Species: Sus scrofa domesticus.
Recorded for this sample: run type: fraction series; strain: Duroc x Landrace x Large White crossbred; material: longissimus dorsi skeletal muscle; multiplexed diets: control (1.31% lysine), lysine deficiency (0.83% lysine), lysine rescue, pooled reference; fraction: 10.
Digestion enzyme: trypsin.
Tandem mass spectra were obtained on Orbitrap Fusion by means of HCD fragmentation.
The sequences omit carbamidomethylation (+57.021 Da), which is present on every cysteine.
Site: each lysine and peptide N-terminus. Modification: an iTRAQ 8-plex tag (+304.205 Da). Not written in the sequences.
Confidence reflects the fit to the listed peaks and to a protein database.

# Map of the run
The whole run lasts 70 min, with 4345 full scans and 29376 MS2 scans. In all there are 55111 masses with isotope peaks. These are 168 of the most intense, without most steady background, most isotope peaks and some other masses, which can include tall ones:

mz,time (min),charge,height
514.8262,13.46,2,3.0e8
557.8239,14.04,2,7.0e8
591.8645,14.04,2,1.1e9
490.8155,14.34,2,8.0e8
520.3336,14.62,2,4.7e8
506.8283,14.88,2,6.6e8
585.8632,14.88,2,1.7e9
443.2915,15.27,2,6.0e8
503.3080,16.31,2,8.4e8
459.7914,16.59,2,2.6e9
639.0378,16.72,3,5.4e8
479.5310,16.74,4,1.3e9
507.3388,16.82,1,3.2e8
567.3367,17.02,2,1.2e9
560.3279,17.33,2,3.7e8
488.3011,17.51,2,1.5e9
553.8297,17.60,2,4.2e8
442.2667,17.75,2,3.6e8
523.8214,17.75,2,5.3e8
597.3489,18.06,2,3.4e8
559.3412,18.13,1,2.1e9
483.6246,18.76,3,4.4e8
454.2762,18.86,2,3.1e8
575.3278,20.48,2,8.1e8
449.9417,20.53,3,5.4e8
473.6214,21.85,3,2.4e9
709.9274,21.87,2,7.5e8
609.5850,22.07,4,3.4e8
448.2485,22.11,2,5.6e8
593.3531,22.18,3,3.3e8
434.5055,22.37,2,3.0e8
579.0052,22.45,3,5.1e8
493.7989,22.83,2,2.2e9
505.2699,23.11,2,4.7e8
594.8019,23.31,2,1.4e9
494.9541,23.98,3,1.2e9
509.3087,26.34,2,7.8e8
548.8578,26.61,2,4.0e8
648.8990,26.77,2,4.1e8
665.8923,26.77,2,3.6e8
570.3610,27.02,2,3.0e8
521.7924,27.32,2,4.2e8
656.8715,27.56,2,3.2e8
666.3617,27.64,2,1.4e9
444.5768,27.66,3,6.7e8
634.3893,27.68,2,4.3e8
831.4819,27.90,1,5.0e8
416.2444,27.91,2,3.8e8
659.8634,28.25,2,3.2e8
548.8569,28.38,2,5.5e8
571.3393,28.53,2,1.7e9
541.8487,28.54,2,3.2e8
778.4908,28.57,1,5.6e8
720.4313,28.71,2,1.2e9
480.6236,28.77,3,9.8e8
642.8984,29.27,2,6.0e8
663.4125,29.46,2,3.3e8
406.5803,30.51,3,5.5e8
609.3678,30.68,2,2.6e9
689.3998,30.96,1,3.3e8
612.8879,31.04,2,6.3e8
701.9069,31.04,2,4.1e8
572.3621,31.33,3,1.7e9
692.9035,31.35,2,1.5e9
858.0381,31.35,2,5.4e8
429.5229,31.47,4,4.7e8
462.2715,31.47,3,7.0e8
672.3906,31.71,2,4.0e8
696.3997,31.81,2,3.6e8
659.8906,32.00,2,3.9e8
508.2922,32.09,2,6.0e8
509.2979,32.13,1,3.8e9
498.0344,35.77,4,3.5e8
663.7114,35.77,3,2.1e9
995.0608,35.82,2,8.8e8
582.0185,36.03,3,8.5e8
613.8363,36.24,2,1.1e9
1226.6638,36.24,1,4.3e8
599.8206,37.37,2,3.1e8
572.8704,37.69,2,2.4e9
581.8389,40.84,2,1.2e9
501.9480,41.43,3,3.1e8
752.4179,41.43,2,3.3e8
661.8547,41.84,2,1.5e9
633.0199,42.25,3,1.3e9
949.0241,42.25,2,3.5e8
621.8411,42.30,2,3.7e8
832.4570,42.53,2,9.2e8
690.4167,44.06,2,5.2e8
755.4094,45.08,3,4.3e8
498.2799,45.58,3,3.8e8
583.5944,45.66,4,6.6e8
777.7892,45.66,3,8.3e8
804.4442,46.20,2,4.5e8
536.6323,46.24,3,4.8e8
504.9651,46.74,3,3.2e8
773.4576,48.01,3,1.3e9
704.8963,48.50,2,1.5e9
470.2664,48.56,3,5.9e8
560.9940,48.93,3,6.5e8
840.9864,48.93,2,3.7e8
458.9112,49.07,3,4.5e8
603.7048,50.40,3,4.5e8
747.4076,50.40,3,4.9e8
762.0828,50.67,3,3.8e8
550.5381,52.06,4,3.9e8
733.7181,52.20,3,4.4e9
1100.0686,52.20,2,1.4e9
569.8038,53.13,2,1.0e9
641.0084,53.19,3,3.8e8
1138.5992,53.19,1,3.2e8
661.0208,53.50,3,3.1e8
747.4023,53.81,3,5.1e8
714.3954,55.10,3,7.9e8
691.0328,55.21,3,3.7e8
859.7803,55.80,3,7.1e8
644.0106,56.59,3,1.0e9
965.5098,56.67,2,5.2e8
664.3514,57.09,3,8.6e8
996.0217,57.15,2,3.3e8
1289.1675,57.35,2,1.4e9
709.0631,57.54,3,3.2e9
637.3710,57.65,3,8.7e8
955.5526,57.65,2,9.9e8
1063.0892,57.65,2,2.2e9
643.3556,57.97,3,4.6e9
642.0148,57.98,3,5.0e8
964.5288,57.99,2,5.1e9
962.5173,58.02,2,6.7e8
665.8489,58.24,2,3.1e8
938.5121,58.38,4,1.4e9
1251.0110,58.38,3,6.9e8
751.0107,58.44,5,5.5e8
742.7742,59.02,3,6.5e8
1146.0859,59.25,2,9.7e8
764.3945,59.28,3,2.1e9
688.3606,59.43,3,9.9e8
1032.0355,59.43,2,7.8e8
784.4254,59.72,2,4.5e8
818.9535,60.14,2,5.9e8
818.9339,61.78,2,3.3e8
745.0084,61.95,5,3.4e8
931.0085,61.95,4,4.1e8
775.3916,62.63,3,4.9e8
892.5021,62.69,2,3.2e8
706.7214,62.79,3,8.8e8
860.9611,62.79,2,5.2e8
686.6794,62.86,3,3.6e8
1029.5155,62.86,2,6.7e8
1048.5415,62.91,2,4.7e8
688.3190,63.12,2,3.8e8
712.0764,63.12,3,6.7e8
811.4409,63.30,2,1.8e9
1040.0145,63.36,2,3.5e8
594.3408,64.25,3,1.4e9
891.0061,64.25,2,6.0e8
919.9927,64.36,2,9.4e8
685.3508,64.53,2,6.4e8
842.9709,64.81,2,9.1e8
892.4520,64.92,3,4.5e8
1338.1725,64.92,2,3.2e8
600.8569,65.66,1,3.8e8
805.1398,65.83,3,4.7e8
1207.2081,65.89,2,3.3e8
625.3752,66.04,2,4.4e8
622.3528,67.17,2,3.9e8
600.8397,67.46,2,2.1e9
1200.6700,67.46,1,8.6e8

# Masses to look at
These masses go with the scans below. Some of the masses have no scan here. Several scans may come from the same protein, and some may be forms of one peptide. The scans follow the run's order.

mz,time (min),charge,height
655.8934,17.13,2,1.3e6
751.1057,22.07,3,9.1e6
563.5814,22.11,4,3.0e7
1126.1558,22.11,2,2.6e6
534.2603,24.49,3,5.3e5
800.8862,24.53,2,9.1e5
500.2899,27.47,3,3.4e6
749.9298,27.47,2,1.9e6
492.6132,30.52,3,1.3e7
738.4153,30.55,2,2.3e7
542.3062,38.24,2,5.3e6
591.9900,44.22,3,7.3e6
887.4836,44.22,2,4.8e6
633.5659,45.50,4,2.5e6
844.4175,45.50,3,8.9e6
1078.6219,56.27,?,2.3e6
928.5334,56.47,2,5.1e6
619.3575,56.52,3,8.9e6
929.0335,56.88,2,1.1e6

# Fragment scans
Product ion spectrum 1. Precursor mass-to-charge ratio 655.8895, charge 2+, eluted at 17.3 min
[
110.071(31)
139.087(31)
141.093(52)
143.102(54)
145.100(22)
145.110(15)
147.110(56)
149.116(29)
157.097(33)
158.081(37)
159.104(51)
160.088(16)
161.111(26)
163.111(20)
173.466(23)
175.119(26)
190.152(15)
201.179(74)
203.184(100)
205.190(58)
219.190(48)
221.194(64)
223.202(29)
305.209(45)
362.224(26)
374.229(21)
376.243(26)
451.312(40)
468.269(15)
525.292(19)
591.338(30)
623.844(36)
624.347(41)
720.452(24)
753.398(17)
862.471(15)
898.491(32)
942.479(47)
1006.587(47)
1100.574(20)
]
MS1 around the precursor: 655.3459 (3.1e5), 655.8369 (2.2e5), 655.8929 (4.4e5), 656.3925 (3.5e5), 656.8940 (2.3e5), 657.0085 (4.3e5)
Suggested sequence: TANPTAK
Probability correct: 85%
Alternatives: n/a
Protein: Talin 1 (TLN1, A0A8D0MJU2)
Matched peaks:
  451.31 y1+
  591.34 b3+
  720.45 y4+

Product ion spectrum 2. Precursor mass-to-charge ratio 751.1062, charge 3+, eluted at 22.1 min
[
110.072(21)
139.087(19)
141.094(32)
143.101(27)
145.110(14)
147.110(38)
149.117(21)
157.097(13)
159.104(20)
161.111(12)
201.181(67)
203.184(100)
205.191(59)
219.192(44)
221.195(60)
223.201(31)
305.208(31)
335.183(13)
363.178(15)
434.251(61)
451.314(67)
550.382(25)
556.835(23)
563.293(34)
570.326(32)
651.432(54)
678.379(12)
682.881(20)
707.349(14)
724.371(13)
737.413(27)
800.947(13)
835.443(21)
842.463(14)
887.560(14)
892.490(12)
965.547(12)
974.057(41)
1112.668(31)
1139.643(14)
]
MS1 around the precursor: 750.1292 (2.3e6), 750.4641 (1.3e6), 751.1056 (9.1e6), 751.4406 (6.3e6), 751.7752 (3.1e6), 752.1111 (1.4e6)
Suggested sequence: EESGKPGAHVTVK
Probability correct: 99%
Alternatives: n/a
Protein: Heterogeneous nuclear ribonucleoproteins A2/B1 (HNRNPA2B1, A0A8D1R1L4)
Matched peaks:
  110.07 Imm-H
  305.21 cleaved tag
  363.18 internal PGAH
  434.25 b1+
  451.31 y1+
  550.38 y2+
  556.84 y8++
  563.29 b2+
  570.33 b5++
  651.43 y3+
  682.88 b8++
  707.35 b4+
  800.95 b10++
  842.46 b11-H2O++
  887.56 y5+
  892.49 b12-NH3++
  1112.67 y8+
  1139.64 b5+

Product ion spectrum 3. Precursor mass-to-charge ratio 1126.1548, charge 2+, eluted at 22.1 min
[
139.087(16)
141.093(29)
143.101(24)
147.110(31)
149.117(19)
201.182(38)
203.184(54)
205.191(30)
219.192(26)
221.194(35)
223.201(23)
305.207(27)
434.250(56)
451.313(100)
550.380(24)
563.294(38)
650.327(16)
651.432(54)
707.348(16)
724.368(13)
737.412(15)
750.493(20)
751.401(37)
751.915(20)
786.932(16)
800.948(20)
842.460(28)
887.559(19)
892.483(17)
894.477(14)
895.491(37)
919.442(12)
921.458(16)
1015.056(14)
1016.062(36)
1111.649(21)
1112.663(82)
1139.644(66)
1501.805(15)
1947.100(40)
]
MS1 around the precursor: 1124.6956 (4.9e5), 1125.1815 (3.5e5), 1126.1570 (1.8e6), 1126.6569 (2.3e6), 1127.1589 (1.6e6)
The same neutral mass as scan 2, in a different charge state and at about the same time. The peaks in common include scan 2's b4+, b5+, b10++, y1+, y2+, y3+, y5+ and y8+.
Suggested sequence: EESGKPGAHVTVK
Probability correct: 99%
Alternatives: n/a
Protein: Heterogeneous nuclear ribonucleoproteins A2/B1 (HNRNPA2B1, A0A8D1R1L4)
Matched peaks:
  434.25 b1+
  451.31 y1+
  550.38 y2+
  563.29 b2+
  650.33 b3+
  651.43 y3+
  707.35 b4+
  750.49 y4+
  751.40 b9++
  800.95 b10++
  842.46 b11-H2O++
  887.56 y5+
  892.48 b12-NH3++
  1111.65 a5+
  1112.66 y8+
  1139.64 b5+
  1501.81 b9+

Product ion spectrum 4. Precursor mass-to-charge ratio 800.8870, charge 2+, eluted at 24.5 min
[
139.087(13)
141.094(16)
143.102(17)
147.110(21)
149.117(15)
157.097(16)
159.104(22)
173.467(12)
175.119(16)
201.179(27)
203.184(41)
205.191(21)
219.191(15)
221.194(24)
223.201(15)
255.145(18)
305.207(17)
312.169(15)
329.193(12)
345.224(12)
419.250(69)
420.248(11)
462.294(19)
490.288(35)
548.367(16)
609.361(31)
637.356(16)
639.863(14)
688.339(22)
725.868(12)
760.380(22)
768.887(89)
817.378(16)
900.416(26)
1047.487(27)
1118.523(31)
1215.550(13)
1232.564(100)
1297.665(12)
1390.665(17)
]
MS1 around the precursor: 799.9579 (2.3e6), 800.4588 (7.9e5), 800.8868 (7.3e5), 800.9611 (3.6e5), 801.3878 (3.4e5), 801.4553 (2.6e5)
Suggested sequence: NAFM(+15.99)ENSASGPR
Probability correct: 99%
Alternatives: n/a
Protein: Inactive ADP-ribosyltransferase ARH2 (ADPRHL1, A0A4X1U197)
Matched peaks:
  175.12 y1+
  255.15 y2-NH3+
  312.17 y3-NH3+
  329.19 y3+
  419.25 b1+
  462.29 a2+
  490.29 b2+
  609.36 a3+
  637.36 b3+
  688.34 y7+
  768.89 prec-CH4SO++
  817.38 y8+
  900.42 y9-CH4SO+
  1047.49 y10-CH4SO+
  1118.52 y11-CH4SO+

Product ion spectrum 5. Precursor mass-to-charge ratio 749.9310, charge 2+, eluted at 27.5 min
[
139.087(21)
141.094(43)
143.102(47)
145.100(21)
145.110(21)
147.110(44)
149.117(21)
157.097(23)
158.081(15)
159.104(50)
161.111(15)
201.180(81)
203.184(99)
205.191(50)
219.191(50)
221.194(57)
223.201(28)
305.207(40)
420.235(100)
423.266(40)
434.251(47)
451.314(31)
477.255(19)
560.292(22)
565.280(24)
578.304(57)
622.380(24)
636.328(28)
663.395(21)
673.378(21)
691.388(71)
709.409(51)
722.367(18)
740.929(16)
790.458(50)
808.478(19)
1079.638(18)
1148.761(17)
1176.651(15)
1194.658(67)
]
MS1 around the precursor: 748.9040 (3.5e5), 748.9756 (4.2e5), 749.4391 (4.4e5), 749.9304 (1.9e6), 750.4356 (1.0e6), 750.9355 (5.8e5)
Suggested sequence: DGTLVSGGGK
Probability correct: 99%
Alternatives: n/a
Protein: EMAP like 1 (EML1, A0A8D1S8J1)
Matched peaks:
  420.24 b1+
  451.31 y1+
  477.26 b2+
  560.29 b3-H2O+
  578.30 b3+
  622.38 y4+
  663.40 a4+
  673.38 b4-H2O+
  691.39 b4+
  709.41 y5+
  740.93 prec-H2O++
  790.46 b5+
  808.48 y6+
  1079.64 y9+

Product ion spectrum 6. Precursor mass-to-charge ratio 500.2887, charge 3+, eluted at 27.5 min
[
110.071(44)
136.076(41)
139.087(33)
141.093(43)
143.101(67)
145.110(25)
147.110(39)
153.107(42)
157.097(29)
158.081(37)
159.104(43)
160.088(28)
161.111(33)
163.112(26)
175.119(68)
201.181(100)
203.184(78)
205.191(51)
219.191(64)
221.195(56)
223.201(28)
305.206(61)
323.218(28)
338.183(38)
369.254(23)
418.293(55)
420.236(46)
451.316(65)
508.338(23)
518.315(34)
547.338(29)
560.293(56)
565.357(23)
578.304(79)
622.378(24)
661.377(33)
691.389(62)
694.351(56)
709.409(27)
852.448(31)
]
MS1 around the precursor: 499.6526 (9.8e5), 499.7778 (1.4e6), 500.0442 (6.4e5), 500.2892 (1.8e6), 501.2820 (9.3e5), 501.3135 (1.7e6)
Same neutral mass as scan 5, in a different charge state and at about the same time. Recurring here: that scan's b1+, b3+, b4+, y1+, y4+ and y5+.
Suggested sequence: DGTLVSGGGK
Probability correct: 99%
Alternatives: n/a
Protein: EMAP like 1 (EML1, A0A8D1S8J1)
Matched peaks:
  420.24 b1+
  451.32 y1+
  508.34 y2+
  560.29 b3-H2O+
  565.36 y3+
  578.30 b3+
  622.38 y4+
  691.39 b4+
  709.41 y5+

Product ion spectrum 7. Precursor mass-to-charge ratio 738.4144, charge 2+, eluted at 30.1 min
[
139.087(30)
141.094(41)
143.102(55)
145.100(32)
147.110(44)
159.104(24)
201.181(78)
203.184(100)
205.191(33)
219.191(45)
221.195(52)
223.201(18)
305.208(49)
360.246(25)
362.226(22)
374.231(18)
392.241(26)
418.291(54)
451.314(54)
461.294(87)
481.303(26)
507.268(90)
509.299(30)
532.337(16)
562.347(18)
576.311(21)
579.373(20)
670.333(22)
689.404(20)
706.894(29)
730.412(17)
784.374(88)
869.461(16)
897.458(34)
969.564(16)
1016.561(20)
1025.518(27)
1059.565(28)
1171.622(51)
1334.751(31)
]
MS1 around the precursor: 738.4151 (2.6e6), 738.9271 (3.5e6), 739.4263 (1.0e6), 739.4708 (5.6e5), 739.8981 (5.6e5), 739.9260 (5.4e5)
Suggested sequence: SDYNIQK
Probability correct: 50%
Alternatives: SDYNLQK (50%)
Protein: Polyubiquitin-C (UBC, P0CG68) (or a close relative)
Matched peaks, assuming the first:
  392.24 b1+
  451.31 y1+
  507.27 b2+
  562.35 y2-NH3+
  579.37 y2+
  670.33 b3+
  784.37 b4+
  869.46 a5+
  897.46 b5+
  969.56 y5+
  1025.52 b6+

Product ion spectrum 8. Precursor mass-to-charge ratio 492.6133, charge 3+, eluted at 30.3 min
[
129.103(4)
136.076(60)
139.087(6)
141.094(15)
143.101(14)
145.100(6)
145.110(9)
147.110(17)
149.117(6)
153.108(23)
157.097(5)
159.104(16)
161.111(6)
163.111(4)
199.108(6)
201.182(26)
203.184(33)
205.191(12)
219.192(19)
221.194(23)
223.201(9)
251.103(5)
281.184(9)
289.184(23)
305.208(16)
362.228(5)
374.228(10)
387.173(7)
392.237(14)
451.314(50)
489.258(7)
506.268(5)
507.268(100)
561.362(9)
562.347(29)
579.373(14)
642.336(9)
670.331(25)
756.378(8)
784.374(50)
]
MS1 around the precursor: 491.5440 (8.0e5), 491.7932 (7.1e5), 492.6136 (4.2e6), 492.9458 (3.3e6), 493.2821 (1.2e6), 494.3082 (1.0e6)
Suggested sequence: SDYNIQK
Probability correct: 50%
Alternatives: SDYNLQK (50%)
Protein: Polyubiquitin-C (UBC, P0CG68) (or a close relative)
Matched peaks, assuming the first:
  136.08 Imm-Y
  305.21 cleaved tag
  451.31 y1+
  489.26 b2-H2O+
  507.27 b2+
  561.36 y2-H2O+
  562.35 y2-NH3+
  579.37 y2+
  642.34 a3+
  670.33 b3+
  756.38 a4+
  784.37 b4+

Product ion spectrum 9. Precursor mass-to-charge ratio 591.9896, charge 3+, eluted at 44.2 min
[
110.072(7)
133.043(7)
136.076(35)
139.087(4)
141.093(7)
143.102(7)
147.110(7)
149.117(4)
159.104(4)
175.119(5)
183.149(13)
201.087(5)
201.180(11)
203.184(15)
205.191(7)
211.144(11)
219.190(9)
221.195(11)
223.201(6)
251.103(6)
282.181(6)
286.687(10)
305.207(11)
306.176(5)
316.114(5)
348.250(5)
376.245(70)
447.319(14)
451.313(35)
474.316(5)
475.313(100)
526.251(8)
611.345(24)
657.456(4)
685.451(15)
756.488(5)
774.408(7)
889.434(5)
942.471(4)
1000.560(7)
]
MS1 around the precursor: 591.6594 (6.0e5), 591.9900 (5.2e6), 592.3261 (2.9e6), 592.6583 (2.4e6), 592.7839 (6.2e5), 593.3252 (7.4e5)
Suggested sequence: AVPLAEDYCK
Probability correct: 99%
Alternatives: n/a
Protein: Inactive ADP-ribosyltransferase ARH2 (ADPRHL1, A0A4X1U197)
Matched peaks:
  133.04 Imm-C(cam)
  136.08 Imm-Y
  183.15 internal PL-CO
  201.09 internal AE
  211.14 internal PL
  282.18 internal PLA
  306.18 y2++
  316.11 internal AED
  348.25 a1+
  376.25 b1+
  447.32 a2+
  451.31 y1+
  475.31 b2+
  526.25 internal PLAED
  611.35 y2+
  657.46 a4+
  685.45 b4+
  756.49 b5+
  774.41 y3+
  889.43 y4+
  1000.56 b7+

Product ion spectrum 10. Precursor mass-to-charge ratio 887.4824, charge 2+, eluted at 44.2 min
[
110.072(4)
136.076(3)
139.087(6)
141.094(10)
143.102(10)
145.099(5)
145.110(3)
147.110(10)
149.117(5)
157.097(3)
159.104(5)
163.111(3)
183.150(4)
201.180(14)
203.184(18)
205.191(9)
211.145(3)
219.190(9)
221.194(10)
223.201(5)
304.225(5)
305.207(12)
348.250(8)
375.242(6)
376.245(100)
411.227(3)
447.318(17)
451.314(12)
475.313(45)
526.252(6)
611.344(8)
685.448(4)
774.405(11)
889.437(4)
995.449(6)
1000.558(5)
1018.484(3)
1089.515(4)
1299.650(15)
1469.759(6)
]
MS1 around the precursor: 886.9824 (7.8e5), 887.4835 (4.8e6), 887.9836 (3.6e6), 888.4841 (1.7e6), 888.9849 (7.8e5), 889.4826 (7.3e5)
The same neutral mass as scan 9, at another charge and at about the same time. The peaks in common include scan 9's b1+, b2+, b4+, b7+, y1+, y2+, y3+ and y4+.
Suggested sequence: AVPLAEDYCK
Probability correct: 99%
Alternatives: n/a
Protein: Inactive ADP-ribosyltransferase ARH2 (ADPRHL1, A0A4X1U197)
Matched peaks:
  136.08 Imm-Y
  348.25 a1+
  376.25 b1+
  447.32 a2+
  451.31 y1+
  475.31 b2+
  611.34 y2+
  685.45 b4+
  774.41 y3+
  889.44 y4+
  1000.56 b7+
  1018.48 y5+
  1089.52 y6+
  1299.65 y8+

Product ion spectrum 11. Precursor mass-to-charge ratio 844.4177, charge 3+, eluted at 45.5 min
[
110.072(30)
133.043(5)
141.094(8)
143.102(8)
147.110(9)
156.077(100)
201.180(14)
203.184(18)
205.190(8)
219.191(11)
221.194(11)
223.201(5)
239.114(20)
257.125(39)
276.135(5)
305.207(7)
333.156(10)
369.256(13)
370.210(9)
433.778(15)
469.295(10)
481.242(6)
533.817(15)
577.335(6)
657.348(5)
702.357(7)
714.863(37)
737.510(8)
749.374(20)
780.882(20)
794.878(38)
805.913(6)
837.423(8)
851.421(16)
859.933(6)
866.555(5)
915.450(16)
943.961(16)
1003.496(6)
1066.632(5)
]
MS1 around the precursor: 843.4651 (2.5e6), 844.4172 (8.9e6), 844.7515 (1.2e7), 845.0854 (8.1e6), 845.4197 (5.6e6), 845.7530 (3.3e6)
Suggested sequence: KEAESCDCLQGFQLTH
Probability correct: 99%
Alternatives: n/a
Protein: Tubulin beta chain (TUBB, Q767L7)
Matched peaks:
  110.07 Imm-H
  133.04 Imm-C(cam)
  156.08 y1+
  239.11 y2-H2O+
  257.13 y2+
  276.14 internal FQ
  333.16 internal QGF
  369.26 b1++
  370.21 y3+
  433.78 b2++
  469.30 b3++
  481.24 y4-NH3+
  533.82 b4++
  577.34 b5++
  657.35 b6++
  702.36 y6+
  714.86 b7++
  737.51 b1+
  794.88 b8++
  851.42 b9++
  866.56 b2+
  915.45 b10++
  943.96 b11++
  1066.63 b4+

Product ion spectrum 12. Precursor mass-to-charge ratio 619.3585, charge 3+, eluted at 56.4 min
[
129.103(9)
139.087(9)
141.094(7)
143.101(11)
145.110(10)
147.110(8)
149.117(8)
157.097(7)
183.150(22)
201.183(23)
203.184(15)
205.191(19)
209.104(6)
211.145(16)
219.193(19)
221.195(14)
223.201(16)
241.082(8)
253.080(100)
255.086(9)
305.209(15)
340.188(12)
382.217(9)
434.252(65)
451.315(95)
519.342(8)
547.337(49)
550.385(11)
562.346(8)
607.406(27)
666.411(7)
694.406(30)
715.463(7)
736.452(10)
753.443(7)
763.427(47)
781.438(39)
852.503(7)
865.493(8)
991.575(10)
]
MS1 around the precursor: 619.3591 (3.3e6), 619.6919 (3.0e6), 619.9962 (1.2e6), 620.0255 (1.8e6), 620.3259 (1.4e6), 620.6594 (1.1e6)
Suggested sequence: EIFSPLEEGVK
Probability correct: 99%
Alternatives: n/a
Protein: Guanylate binding protein 1 (GBP1, W5TZE9)
Matched peaks:
  129.10 internal GV-CO
  157.10 internal GV
  183.15 internal PL-CO
  211.15 internal PL
  340.19 internal PLE
  434.25 b1+
  451.32 y1+
  519.34 a2+
  547.34 b2+
  550.39 y2+
  607.41 y3+
  666.41 a3+
  694.41 b3+
  736.45 y4+
  753.44 a4+
  763.43 b4-H2O+
  781.44 b4+
  865.49 y5+
  991.58 b6+

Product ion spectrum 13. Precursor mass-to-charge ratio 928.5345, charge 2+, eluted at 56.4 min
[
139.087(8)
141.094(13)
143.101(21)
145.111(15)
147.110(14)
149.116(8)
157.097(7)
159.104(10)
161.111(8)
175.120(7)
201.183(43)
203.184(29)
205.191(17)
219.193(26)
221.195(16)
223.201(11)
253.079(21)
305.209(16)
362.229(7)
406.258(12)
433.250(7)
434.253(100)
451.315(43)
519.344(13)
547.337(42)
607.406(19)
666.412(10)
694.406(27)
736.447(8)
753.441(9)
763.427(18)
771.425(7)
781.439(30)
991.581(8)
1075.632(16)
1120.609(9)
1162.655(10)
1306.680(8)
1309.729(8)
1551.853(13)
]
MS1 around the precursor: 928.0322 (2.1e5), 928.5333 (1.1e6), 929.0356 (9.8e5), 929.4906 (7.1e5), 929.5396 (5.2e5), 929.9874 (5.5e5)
The same neutral mass as scan 12, at another charge and at about the same time. The peaks in common include that scan's b1+, b2+, b3+, b4+, b6+, y1+, y3+ and y4+.
Suggested sequence: EIFSPLEEGVK
Probability correct: 99%
Alternatives: n/a
Protein: Guanylate binding protein 1 (GBP1, W5TZE9)
Matched peaks:
  157.10 internal GV
  406.26 a1+
  433.25 y5++
  434.25 b1+
  451.32 y1+
  519.34 a2+
  547.34 b2+
  607.41 y3+
  666.41 a3+
  694.41 b3+
  736.45 y4+
  753.44 a4+
  763.43 b4-H2O+
  781.44 b4+
  991.58 b6+
  1075.63 y7+
  1120.61 b7+
  1162.66 y8+
  1306.68 b9+
  1309.73 y9+

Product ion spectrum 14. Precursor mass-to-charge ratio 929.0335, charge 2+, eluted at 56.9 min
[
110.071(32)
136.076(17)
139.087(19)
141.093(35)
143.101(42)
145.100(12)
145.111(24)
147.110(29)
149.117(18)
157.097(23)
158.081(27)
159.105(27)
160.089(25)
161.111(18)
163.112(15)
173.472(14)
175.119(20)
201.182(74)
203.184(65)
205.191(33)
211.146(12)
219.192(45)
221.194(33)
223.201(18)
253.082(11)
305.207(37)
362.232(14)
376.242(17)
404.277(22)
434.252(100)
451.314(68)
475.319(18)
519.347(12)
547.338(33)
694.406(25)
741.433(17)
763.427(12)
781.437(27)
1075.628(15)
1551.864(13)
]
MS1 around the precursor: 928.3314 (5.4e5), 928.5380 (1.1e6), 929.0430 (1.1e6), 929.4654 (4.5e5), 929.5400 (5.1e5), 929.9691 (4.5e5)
Suggested sequence: EIFSPLEEGVK at M+1
Probability correct: 99%
Alternatives: n/a
Protein: Guanylate binding protein 1 (GBP1, W5TZE9)
Matched peaks:
  434.25 b1+
  451.31 y1+
  519.35 a2+
  547.34 b2+
  694.41 b3+
  763.43 b4-H2O+
  781.44 b4+
  1075.63 y7+

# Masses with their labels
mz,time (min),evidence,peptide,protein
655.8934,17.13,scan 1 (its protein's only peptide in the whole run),TANPTAK,TLN1 (rests on one peptide)
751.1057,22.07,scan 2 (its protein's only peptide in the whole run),EESGKPGAHVTVK,HNRNPA2B1 (rests on one peptide)
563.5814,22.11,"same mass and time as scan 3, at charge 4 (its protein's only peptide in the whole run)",EESGKPGAHVTVK,HNRNPA2B1 (rests on one peptide)
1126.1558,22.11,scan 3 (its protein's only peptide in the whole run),EESGKPGAHVTVK,HNRNPA2B1 (rests on one peptide)
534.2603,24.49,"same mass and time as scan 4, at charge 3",NAFM(+15.99)ENSASGPR,ADPRHL1
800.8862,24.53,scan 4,NAFM(+15.99)ENSASGPR,ADPRHL1
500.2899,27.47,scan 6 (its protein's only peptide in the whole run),DGTLVSGGGK,EML1 (rests on one peptide)
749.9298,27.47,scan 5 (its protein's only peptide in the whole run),DGTLVSGGGK,EML1 (rests on one peptide)
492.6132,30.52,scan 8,SDYNIQK (I or L uncertain),UBC (or a close relative)
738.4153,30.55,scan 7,SDYNIQK (I or L uncertain),UBC (or a close relative)
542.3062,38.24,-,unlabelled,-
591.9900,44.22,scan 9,AVPLAEDYCK,ADPRHL1
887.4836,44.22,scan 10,AVPLAEDYCK,ADPRHL1
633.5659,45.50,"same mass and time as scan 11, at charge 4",KEAESCDCLQGFQLTH,TUBB
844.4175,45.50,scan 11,KEAESCDCLQGFQLTH,TUBB
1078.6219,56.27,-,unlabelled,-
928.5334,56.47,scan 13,EIFSPLEEGVK,GBP1
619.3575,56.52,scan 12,EIFSPLEEGVK,GBP1
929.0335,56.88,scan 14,EIFSPLEEGVK at M+1,GBP1

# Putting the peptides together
- Scans 4, 9 and 10: 2 peptides of Inactive ADP-ribosyltransferase ARH2 (ADPRHL1, A0A4X1U197). These scans cover residues 21-32 and 199-208 of its 354 residues.